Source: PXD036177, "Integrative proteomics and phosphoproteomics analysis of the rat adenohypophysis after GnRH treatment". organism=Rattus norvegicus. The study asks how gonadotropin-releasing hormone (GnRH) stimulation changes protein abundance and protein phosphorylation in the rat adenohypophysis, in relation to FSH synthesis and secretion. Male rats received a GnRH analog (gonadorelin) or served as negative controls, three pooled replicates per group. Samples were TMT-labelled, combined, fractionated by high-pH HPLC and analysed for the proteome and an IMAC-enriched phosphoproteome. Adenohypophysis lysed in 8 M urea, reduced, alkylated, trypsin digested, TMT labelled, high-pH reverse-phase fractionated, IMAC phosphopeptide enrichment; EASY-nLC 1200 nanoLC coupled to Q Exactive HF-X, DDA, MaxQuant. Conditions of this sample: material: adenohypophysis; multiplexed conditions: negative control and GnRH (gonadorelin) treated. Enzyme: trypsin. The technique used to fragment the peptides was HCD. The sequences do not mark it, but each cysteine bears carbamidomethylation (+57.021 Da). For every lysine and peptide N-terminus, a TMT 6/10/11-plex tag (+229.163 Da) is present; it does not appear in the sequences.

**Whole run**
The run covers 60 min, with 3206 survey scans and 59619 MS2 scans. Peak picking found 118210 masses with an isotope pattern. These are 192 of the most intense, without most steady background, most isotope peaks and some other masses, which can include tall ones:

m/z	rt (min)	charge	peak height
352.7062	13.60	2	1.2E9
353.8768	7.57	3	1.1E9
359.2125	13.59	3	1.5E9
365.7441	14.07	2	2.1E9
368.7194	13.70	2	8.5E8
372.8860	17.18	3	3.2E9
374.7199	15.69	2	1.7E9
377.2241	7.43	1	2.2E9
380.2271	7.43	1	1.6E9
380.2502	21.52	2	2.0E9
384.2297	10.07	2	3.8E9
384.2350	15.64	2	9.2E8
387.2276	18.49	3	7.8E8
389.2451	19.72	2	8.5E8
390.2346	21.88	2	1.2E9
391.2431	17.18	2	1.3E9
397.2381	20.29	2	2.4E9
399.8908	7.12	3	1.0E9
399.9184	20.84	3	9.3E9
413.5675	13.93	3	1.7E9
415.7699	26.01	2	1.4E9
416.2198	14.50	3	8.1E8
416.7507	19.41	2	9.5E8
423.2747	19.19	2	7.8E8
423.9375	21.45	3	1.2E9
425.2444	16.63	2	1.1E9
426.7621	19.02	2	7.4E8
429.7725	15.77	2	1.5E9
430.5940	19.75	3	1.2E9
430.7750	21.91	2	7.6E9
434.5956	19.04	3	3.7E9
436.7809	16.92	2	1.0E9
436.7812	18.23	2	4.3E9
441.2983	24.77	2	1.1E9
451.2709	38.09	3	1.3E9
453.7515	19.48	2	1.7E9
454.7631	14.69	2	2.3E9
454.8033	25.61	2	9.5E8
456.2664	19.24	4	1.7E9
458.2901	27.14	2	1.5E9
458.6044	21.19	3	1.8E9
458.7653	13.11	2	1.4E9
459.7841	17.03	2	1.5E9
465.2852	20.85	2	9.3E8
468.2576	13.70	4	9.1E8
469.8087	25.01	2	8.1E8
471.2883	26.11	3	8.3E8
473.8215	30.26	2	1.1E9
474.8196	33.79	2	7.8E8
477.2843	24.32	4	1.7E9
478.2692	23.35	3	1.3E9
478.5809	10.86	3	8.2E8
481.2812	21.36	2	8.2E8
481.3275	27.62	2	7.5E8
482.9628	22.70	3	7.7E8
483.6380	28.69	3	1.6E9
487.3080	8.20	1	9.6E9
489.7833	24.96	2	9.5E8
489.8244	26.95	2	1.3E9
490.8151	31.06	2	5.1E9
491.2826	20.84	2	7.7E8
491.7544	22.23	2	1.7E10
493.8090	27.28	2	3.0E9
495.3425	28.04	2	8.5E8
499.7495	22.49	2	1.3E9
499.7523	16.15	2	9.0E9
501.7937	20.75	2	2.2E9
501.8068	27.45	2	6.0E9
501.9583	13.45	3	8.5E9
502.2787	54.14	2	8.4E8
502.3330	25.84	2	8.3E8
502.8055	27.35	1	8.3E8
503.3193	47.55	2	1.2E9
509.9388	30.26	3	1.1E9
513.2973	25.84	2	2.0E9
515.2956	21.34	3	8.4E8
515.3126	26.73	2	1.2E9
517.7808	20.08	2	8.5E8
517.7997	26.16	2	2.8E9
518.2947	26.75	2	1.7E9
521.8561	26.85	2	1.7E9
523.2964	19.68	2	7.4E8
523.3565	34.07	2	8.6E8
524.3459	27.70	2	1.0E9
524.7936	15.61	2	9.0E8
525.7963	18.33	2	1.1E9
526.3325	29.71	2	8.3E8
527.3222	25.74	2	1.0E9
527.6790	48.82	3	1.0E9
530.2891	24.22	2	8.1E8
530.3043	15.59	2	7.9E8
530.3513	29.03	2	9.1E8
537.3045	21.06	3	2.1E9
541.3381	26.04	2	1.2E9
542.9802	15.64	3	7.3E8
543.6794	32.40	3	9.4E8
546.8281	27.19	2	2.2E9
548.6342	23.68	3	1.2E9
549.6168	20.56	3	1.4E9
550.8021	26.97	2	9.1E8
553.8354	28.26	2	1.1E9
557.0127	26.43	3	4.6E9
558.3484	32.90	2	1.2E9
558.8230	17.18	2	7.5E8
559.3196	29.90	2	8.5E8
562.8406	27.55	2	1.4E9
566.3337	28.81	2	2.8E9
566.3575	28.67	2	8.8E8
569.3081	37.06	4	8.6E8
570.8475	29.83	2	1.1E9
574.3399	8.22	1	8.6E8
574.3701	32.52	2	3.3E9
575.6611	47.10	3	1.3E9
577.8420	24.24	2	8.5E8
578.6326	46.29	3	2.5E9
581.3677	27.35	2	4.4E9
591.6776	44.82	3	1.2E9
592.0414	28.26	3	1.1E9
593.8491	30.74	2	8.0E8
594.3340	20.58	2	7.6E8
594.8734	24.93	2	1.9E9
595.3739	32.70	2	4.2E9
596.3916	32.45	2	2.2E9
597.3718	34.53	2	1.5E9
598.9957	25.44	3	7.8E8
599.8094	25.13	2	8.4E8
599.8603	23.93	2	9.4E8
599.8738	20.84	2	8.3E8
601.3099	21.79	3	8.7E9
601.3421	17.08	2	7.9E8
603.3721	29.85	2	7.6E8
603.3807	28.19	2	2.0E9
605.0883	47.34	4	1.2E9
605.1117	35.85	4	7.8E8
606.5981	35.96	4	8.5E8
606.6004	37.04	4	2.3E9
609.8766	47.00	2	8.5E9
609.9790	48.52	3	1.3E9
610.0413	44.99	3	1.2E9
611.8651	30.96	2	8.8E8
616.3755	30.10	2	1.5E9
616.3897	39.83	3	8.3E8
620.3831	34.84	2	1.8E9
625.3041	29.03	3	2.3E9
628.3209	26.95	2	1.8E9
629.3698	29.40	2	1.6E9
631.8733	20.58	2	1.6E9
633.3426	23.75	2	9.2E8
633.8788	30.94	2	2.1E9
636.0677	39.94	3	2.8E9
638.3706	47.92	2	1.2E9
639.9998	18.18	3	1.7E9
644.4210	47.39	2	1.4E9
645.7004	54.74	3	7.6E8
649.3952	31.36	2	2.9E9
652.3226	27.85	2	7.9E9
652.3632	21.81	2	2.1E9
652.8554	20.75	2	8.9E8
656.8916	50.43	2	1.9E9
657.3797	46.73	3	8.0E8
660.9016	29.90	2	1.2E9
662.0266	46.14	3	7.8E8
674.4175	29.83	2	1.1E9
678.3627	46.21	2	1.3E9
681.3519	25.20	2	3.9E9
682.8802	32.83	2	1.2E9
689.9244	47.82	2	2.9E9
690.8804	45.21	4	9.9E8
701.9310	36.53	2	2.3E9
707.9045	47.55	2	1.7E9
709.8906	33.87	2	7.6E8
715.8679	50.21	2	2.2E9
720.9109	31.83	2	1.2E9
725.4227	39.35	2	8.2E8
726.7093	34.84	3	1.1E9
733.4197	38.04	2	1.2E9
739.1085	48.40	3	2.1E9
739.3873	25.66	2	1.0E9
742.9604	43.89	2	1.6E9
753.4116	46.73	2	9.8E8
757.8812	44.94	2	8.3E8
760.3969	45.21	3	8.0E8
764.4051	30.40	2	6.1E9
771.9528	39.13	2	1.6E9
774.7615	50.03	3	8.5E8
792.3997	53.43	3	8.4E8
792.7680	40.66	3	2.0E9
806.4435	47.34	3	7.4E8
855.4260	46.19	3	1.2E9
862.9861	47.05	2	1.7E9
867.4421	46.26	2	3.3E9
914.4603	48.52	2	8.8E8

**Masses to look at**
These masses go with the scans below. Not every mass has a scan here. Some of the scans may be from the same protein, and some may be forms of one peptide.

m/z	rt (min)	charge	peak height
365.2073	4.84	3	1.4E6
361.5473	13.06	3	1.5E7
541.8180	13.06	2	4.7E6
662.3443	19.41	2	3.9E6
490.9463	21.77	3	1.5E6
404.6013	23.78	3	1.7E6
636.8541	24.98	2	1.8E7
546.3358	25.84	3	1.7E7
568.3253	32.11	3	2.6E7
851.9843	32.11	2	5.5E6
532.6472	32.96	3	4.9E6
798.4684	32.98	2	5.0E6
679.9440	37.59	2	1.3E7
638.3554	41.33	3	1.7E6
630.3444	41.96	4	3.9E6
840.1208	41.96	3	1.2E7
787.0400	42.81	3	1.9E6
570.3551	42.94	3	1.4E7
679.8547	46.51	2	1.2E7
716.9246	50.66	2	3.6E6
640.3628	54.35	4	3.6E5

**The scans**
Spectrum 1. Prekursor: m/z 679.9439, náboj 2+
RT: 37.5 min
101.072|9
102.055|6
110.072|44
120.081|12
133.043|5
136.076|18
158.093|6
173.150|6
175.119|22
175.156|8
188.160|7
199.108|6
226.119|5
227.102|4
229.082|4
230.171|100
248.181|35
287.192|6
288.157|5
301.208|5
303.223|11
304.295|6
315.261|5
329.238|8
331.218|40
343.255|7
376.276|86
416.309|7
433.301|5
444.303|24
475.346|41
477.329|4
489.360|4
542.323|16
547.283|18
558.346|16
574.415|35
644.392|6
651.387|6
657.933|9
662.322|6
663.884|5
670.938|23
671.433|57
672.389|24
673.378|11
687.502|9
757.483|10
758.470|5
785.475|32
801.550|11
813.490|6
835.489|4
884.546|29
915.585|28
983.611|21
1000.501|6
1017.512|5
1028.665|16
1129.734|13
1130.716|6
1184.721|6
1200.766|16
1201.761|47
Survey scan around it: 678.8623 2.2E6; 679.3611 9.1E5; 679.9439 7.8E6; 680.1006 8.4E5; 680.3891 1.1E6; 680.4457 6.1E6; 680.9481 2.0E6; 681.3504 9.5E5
Sequences that fit:
* TINNIVVK: near certain
Fragment matches: {"376.276": "y1", "475.346": "y2", "574.415": "y3", "687.502": "y4", "915.585": "y6", "1028.665": "y7", "331.218": "b1", "444.303": "b2", "558.346": "b3", "672.389": "b4", "785.475": "b5", "884.546": "b6", "983.611": "b7", "303.223": "a1", "416.309": "a2", "644.392": "a4", "757.483": "a5", "670.938": "prec-H2O++", "671.433": "prec-NH3++", "230.171": "whole tag"}

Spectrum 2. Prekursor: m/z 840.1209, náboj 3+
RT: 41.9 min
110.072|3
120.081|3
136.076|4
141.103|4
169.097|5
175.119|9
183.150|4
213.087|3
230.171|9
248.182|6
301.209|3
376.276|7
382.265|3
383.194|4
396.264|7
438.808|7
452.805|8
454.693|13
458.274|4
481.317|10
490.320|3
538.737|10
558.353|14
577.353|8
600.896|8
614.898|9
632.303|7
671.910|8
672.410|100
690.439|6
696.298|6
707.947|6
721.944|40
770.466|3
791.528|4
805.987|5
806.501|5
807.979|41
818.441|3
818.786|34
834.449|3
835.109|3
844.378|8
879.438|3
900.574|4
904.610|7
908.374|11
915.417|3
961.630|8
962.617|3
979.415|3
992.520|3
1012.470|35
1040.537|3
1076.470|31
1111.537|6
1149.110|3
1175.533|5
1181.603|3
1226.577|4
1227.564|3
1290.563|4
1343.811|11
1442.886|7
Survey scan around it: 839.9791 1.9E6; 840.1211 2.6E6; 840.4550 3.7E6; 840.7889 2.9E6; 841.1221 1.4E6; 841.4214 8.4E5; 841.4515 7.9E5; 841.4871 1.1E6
Sequences that fit:
* KGFIGPGIDVPAPDM(ox)STGER: near certain
Fragment matches: {"175.119": "y1", "696.298": "y6", "908.374": "y8", "454.693": "y8++", "979.415": "y9", "1076.470": "y10", "538.737": "y10++", "1175.533": "y11", "1290.563": "y12", "396.264": "b3++", "904.610": "b4", "452.805": "b4++", "961.630": "b5", "481.317": "b5++", "558.353": "b7++", "614.898": "b8++", "1343.811": "b9", "672.410": "b9++", "1442.886": "b10", "721.944": "b10++", "770.466": "b11++", "805.987": "b12++", "632.303": "y6-CH4SO", "844.378": "y8-CH4SO", "915.417": "y9-CH4SO", "1012.470": "y10-CH4SO", "1111.537": "y11-CH4SO", "818.786": "prec-CH4SO+++", "834.449": "prec-NH3+++", "141.103": "PA-CO internal", "169.097": "PA internal", "213.087": "PD internal", "383.194": "PGID internal", "120.081": "immonium F", "230.171": "whole tag"}

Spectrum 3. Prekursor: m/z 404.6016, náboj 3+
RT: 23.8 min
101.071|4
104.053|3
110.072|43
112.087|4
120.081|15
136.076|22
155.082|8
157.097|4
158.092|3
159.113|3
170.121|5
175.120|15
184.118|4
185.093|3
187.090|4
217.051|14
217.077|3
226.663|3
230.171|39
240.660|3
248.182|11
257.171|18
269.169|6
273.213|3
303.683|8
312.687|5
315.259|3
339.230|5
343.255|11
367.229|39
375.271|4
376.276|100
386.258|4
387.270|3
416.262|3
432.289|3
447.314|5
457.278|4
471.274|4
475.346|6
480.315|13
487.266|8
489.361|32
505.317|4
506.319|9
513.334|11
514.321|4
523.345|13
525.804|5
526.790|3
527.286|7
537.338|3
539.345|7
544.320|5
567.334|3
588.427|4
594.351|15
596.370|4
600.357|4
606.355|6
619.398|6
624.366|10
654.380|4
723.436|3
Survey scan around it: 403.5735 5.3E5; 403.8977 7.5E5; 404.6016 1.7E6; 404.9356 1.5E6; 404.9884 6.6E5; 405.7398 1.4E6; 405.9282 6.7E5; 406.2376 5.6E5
Sequences that fit:
* HIGSVIK: very likely
Fragment matches: {"376.276": "y1", "489.361": "y2", "588.427": "y3", "367.229": "b1", "184.118": "b1++", "480.315": "b2", "240.660": "b2++", "537.338": "b3", "269.169": "b3++", "624.366": "b4", "312.687": "b4++", "723.436": "b5", "606.355": "b4-H2O", "303.683": "b4-H2O++", "339.230": "a1", "596.370": "a4", "110.072": "immonium H", "230.171": "whole tag"}

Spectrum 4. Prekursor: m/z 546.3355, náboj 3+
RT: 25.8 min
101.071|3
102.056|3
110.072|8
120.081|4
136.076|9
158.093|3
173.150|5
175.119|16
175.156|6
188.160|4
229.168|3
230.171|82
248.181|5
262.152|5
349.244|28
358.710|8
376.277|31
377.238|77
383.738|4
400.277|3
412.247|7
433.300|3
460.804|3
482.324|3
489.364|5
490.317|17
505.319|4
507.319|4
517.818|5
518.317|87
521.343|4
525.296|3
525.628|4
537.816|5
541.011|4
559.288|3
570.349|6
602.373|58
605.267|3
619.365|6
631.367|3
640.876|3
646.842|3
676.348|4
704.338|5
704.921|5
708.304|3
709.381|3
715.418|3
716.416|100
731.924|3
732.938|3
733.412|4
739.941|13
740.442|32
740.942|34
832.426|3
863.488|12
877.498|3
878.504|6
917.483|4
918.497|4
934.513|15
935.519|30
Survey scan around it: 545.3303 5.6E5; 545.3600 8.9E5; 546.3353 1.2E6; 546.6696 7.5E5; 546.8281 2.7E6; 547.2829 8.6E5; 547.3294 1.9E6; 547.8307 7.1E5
Sequences that fit:
* GYLKDPEK: very likely
Fragment matches: {"376.277": "y1", "505.319": "y2", "602.373": "y3", "460.804": "b4++", "518.317": "b5++", "631.367": "b7++", "570.349": "KDP internal", "102.056": "immonium E", "136.076": "immonium Y", "230.171": "whole tag"}

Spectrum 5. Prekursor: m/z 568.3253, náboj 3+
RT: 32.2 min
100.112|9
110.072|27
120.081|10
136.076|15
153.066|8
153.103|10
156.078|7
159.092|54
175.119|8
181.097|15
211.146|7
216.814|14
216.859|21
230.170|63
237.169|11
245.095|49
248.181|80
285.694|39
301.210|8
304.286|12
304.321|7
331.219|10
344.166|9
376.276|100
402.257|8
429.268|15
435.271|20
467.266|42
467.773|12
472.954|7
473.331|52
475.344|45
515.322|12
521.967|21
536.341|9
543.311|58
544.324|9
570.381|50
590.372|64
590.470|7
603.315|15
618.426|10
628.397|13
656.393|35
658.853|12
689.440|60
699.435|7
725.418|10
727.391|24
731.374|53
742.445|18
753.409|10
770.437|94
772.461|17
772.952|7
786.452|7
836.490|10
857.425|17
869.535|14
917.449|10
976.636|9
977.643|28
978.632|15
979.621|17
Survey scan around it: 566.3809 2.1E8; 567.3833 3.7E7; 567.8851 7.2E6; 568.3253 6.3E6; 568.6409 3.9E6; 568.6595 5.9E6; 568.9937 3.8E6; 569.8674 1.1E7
Sequences that fit:
* AQNLNPM(ox)VDVK: near certain
Fragment matches: {"376.276": "y1", "475.344": "y2", "590.372": "y3", "689.440": "y4", "836.490": "y5", "467.266": "y6++", "301.210": "b1", "429.268": "b2", "543.311": "b3", "656.393": "b4", "770.437": "b5", "869.535": "y6-CH4SO", "435.271": "y6-CH4SO++", "753.409": "b5-NH3", "515.322": "a3", "628.397": "a4", "742.445": "a5", "344.166": "PM(ox)V internal", "230.170": "whole tag"}

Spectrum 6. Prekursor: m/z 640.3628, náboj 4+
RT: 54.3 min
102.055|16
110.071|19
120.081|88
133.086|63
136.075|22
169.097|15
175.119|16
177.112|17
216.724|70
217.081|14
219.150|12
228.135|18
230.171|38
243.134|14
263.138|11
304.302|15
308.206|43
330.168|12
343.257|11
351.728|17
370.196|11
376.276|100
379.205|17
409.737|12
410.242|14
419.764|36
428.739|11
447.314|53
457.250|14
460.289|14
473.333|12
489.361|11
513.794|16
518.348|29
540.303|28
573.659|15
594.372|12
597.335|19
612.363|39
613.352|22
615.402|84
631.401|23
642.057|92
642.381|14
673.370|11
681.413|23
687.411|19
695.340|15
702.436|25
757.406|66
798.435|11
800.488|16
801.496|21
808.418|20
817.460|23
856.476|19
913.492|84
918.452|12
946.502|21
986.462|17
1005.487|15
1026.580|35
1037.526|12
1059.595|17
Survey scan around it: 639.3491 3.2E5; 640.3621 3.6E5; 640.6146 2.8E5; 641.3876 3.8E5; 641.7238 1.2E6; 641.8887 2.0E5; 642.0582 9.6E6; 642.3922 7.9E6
Sequences that fit:
* LAGGNDVGIFVAGVLEDSPAAK: near certain
Fragment matches: {"376.276": "y1", "447.314": "y2", "518.348": "y3", "615.402": "y4", "308.206": "y4++", "702.436": "y5", "351.728": "y5++", "817.460": "y6", "946.502": "y7", "1059.595": "y8", "343.257": "b1", "642.381": "b5", "757.406": "b6", "856.476": "b7", "913.492": "b8", "1026.580": "b9", "169.097": "PA internal", "228.135": "VAG internal", "243.134": "LE internal", "102.055": "immonium E", "120.081": "immonium F", "230.171": "whole tag"}

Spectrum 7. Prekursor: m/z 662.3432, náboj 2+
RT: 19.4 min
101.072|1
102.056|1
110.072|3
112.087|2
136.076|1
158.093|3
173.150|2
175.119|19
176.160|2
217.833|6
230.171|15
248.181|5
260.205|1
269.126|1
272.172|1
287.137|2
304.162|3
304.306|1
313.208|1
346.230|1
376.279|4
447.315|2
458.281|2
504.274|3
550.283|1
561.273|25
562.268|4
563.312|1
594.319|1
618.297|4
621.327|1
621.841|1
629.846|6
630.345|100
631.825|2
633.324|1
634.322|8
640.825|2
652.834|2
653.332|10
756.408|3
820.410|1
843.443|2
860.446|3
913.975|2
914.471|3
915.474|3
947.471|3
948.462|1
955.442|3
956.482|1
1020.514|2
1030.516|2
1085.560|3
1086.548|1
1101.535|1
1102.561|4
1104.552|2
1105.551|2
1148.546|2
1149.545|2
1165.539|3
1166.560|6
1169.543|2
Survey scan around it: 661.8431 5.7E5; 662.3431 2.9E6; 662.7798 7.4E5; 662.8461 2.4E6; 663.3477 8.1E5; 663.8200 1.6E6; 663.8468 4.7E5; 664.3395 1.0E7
Sequences that fit:
* M(ox)SVQESLER: near certain
Fragment matches: {"175.119": "y1", "304.162": "y2", "504.274": "y4", "633.324": "y5", "860.446": "y7", "947.471": "y8", "563.312": "b3", "820.410": "b5", "1020.514": "b7", "1149.545": "b8", "158.093": "y1-NH3", "287.137": "y2-NH3", "756.408": "b5-CH4SO", "843.443": "b6-CH4SO", "630.345": "prec-CH4SO++", "653.332": "prec-H2O++", "101.072": "immonium Q", "102.056": "immonium E", "112.087": "immonium R-NH3", "230.171": "whole tag"}

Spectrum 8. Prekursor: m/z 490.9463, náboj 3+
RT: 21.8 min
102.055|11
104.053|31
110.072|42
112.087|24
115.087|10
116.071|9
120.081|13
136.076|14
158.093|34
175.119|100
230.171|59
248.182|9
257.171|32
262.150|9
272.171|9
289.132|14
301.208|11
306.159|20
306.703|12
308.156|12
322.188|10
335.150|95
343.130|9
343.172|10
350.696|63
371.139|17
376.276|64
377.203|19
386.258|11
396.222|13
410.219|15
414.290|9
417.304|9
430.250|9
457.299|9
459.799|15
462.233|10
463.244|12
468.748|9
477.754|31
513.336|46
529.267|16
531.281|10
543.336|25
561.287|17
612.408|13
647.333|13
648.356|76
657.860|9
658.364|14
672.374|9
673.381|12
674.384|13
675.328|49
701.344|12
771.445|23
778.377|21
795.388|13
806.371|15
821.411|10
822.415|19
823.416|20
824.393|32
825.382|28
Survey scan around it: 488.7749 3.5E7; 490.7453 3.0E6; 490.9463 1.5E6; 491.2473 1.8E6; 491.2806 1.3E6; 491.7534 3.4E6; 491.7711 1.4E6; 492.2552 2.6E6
Sequences that fit:
* AIELDTGNRPR: near certain
Fragment matches: {"175.119": "y1", "272.171": "y2", "350.696": "y6++", "529.267": "y9++", "301.208": "b1", "414.290": "b2", "543.336": "b3", "771.445": "b5", "158.093": "y1-NH3", "102.055": "immonium E", "112.087": "immonium R-NH3", "230.171": "whole tag"}

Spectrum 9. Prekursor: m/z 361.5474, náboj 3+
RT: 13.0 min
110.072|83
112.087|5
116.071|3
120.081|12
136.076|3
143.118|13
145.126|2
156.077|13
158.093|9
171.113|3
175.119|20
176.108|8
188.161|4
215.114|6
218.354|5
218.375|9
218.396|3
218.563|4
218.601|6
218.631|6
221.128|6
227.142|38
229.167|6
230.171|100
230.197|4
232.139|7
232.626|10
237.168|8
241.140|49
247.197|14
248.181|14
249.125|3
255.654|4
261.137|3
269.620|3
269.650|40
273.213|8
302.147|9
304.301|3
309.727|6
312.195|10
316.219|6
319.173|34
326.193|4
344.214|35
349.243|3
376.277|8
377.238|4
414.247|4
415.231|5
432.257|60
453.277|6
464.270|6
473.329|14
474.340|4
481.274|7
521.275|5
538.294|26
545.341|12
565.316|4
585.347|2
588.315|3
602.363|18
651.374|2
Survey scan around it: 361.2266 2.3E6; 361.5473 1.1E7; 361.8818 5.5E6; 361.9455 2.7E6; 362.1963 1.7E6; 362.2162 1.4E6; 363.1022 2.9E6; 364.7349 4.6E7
Sequences that fit:
* NHGILSGR: near certain
Fragment matches: {"175.119": "y1", "232.139": "y2", "319.173": "y3", "432.257": "y4", "545.341": "y5", "602.363": "y6", "344.214": "b1", "481.274": "b2", "241.140": "b2++", "538.294": "b3", "269.650": "b3++", "651.374": "b4", "326.193": "b4++", "158.093": "y1-NH3", "215.114": "y2-NH3", "302.147": "y3-NH3", "414.247": "y4-H2O", "415.231": "y4-NH3", "232.626": "b2-NH3++", "261.137": "b3-NH3++", "316.219": "a1", "453.277": "a2", "143.118": "GI-CO internal", "171.113": "GI internal", "110.072": "immonium H", "112.087": "immonium R-NH3", "230.171": "whole tag"}

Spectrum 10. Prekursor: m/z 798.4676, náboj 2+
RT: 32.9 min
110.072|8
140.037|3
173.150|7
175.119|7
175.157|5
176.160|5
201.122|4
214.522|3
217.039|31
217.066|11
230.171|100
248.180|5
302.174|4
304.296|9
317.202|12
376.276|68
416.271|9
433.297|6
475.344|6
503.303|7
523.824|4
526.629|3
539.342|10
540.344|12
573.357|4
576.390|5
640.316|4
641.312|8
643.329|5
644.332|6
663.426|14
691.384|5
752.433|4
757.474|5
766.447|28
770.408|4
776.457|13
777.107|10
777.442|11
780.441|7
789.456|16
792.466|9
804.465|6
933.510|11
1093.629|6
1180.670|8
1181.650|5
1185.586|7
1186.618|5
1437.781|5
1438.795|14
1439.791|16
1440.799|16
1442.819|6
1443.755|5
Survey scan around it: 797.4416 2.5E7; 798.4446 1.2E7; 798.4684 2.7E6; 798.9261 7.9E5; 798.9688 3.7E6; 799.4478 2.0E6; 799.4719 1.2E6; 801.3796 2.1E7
Sequences that fit:
* SVSTSLESTVK: near certain
Fragment matches: {"376.276": "y1", "475.344": "y2", "576.390": "y3", "663.426": "y4", "792.466": "y5", "1093.629": "y8", "1180.670": "y9", "317.202": "b1", "416.271": "b2", "503.303": "b3", "691.384": "b5", "804.465": "b6", "933.510": "b7", "789.456": "prec-H2O++", "302.174": "TSL internal", "230.171": "whole tag"}

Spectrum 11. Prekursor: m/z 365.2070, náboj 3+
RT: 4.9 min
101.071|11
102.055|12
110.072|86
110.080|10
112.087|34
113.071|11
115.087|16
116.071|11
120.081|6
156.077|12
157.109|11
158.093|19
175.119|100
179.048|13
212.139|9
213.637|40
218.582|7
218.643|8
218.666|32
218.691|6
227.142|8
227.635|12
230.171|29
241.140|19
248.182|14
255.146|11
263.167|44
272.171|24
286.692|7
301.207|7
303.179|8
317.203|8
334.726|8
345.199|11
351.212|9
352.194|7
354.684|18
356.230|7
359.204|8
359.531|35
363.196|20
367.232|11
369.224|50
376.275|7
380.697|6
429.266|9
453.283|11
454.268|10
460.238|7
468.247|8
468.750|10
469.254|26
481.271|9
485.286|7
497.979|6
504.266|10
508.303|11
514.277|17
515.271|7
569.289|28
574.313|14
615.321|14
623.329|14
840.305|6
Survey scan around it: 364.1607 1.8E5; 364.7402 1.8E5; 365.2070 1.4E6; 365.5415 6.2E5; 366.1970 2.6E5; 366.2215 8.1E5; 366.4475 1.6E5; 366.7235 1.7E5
Sequences that fit:
* SHDRPPR: near certain
Fragment matches: {"175.119": "y1", "272.171": "y2", "369.224": "y3", "263.167": "y4++", "317.203": "b1", "227.635": "b2++", "569.289": "b3", "363.196": "b4++", "157.109": "y1-H2O", "158.093": "y1-NH3", "255.146": "y2-NH3", "351.212": "y3-H2O", "508.303": "y4-NH3", "623.329": "y5-NH3", "380.697": "y6-NH3++", "354.684": "b4-NH3++", "359.204": "prec-H2O+++", "359.531": "prec-NH3+++", "110.072": "immonium H", "112.087": "immonium R-NH3", "230.171": "whole tag"}

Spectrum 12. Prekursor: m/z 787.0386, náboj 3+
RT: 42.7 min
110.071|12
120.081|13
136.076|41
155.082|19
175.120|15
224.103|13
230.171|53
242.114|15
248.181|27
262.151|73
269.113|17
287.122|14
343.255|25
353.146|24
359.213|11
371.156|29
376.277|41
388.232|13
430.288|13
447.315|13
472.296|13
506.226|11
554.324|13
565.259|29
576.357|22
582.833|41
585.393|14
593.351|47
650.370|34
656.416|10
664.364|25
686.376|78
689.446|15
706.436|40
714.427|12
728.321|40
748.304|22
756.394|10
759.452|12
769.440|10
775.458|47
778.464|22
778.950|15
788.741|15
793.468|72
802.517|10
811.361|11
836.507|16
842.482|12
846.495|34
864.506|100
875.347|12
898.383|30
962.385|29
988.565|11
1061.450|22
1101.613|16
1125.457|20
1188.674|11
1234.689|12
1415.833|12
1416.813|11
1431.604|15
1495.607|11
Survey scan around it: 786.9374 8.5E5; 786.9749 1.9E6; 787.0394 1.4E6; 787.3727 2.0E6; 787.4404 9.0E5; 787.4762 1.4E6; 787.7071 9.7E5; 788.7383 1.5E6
Sequences that fit:
* LSYLSAPGSEYSM(ox)YSTDSR: near certain
Fragment matches: {"175.120": "y1", "262.151": "y2", "565.259": "y5", "728.321": "y6", "962.385": "y8", "1125.457": "y9", "1495.607": "y13", "748.304": "y13++", "343.255": "b1", "430.288": "b2", "593.351": "b3", "706.436": "b4", "793.468": "b5", "864.506": "b6", "811.361": "y7-CH4SO", "1061.450": "y9-CH4SO", "1431.604": "y13-CH4SO", "775.458": "b5-H2O", "846.495": "b6-H2O", "836.507": "a6", "155.082": "PG internal", "224.103": "PGS-H2O internal", "242.114": "PGS internal", "371.156": "PGSE internal", "136.076": "immonium Y", "230.171": "whole tag"}

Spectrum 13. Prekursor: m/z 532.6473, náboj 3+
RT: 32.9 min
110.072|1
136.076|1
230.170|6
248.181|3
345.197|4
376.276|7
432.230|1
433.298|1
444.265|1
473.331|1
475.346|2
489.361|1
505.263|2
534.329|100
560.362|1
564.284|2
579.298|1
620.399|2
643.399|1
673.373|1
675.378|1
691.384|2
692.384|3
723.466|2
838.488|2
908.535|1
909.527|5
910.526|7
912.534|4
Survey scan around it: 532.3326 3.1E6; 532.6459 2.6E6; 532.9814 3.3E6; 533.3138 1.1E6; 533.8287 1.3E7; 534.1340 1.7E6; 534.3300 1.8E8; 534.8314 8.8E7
The same neutral mass as scan 10, at another charge and at about the same time. Recurring here: scan 10's b5, y1 and y2.
Sequences that fit:
* SVSTSLESTVK: very likely
Fragment matches: {"376.276": "y1", "475.346": "y2", "691.384": "b5", "444.265": "y6-H2O++", "673.373": "b5-H2O", "230.170": "whole tag"}

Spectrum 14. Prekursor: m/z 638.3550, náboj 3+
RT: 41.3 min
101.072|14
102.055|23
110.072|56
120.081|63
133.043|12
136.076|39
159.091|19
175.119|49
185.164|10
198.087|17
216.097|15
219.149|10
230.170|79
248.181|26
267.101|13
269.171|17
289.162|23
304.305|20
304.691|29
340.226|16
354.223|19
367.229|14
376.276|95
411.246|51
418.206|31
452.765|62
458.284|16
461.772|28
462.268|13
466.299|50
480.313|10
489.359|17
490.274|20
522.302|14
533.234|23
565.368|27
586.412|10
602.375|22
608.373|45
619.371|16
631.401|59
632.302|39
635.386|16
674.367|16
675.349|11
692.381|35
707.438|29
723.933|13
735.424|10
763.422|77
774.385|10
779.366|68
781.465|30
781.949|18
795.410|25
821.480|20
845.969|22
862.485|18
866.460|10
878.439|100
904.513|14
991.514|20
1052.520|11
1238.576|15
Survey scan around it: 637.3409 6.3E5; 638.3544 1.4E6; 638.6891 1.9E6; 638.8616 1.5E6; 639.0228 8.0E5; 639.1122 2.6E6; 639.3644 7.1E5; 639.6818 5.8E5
Sequences that fit:
* HLGAVNTIVFVDENR: near certain
Fragment matches: {"175.119": "y1", "289.162": "y2", "418.206": "y3", "533.234": "y4", "632.302": "y5", "779.366": "y6", "878.439": "y7", "991.514": "y8", "367.229": "b1", "480.313": "b2", "269.171": "b3++", "608.373": "b4", "304.691": "b4++", "707.438": "b5", "354.223": "b5++", "821.480": "b6", "411.246": "b6++", "461.772": "b7++", "904.513": "b7-H2O", "452.765": "b7-H2O++", "198.087": "NT-H2O internal", "216.097": "NT internal", "102.055": "immonium E", "110.072": "immonium H", "120.081": "immonium F", "230.170": "whole tag"}

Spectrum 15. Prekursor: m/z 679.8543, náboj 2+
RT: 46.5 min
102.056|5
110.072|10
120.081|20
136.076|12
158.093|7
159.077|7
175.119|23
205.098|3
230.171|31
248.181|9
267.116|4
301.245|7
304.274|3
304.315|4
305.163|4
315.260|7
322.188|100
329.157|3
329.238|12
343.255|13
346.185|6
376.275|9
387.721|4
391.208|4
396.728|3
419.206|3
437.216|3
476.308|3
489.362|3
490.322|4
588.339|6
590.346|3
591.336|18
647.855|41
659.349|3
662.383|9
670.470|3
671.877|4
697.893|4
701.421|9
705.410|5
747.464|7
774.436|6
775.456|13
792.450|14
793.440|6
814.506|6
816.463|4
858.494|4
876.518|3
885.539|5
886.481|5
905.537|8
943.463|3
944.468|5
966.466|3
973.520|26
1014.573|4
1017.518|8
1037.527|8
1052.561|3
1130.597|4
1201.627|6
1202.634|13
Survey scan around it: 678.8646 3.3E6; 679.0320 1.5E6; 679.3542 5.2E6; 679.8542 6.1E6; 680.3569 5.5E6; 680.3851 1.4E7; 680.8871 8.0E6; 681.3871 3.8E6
Sequences that fit: no confident match

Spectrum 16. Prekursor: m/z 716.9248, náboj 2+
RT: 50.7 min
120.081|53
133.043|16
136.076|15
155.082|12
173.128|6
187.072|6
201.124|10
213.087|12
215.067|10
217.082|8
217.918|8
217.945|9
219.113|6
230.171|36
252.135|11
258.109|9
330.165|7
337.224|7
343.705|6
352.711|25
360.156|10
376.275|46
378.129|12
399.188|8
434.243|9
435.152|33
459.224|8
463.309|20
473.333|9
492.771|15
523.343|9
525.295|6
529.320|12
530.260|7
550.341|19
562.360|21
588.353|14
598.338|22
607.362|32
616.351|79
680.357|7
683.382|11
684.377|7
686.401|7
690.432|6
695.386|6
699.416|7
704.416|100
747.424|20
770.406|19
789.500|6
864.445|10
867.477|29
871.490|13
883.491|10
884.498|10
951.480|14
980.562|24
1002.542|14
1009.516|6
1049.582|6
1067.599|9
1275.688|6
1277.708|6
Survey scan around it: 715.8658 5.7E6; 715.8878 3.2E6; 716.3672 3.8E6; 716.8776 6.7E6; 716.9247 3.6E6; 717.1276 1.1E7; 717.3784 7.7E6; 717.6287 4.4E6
Sequences that fit:
* ALDSIPSSGK: long shot
* LNIWDWK: long shot
Fragment matches, assuming the first: {"376.275": "y1", "607.362": "y4", "704.416": "y5", "352.711": "y5++", "529.320": "b3", "616.351": "b4", "686.401": "y5-H2O", "343.705": "y5-H2O++", "598.338": "b4-H2O", "588.353": "a4", "230.171": "whole tag"}

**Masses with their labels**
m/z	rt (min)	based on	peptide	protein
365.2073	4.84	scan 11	SHDRPPR	Tjp1
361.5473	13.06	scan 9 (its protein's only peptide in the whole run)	NHGILSGR	Mgat5 (rests on one peptide)
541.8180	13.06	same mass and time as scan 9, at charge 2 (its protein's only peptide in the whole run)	NHGILSGR	Mgat5 (rests on one peptide)
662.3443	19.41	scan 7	M(ox)SVQESLER	Glud1
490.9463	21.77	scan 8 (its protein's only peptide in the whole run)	AIELDTGNRPR	Vps9d1 (rests on one peptide)
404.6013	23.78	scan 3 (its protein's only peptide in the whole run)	HIGSVIK	Bccip (rests on one peptide)
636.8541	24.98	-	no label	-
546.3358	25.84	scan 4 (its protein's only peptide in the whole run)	GYLKDPEK	Acsl5 (rests on one peptide)
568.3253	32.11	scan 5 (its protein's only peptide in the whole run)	AQNLNPM(ox)VDVK	Sae1 (rests on one peptide)
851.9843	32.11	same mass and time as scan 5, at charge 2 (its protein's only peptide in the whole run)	AQNLNPM(ox)VDVK	Sae1 (rests on one peptide)
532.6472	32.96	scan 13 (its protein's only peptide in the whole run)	SVSTSLESTVK	Ig-like domain-containing protein (B2RYW6) (rests on one peptide)
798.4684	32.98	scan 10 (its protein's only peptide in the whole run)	SVSTSLESTVK	Ig-like domain-containing protein (B2RYW6) (rests on one peptide)
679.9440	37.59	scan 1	TINNIVVK	Cpd
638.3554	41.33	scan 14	HLGAVNTIVFVDENR	Cdc40
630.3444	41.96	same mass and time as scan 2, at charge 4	KGFIGPGIDVPAPDM(ox)STGER	Glud1
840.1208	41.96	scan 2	KGFIGPGIDVPAPDM(ox)STGER	Glud1
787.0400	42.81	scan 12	LSYLSAPGSEYSM(ox)YSTDSR	Tjp1
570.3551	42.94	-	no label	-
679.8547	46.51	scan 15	no label	-
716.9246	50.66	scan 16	ALDSIPSSGK (only a guess)	-
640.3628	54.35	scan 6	LAGGNDVGIFVAGVLEDSPAAK	Tjp1

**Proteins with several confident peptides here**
- Scans 2 and 7: 2 peptides of Glutamate dehydrogenase 1, mitochondrial (Glud1, P10860). These scans cover residues 212-231 and 468-476 of its 558 residues.
- Scans 6, 11 and 12: 3 peptides of Tight junction protein ZO-1 (Tjp1, A0A0G2K2P5). These scans cover residues 303-309, 437-458 and 820-838 of its 1765 residues.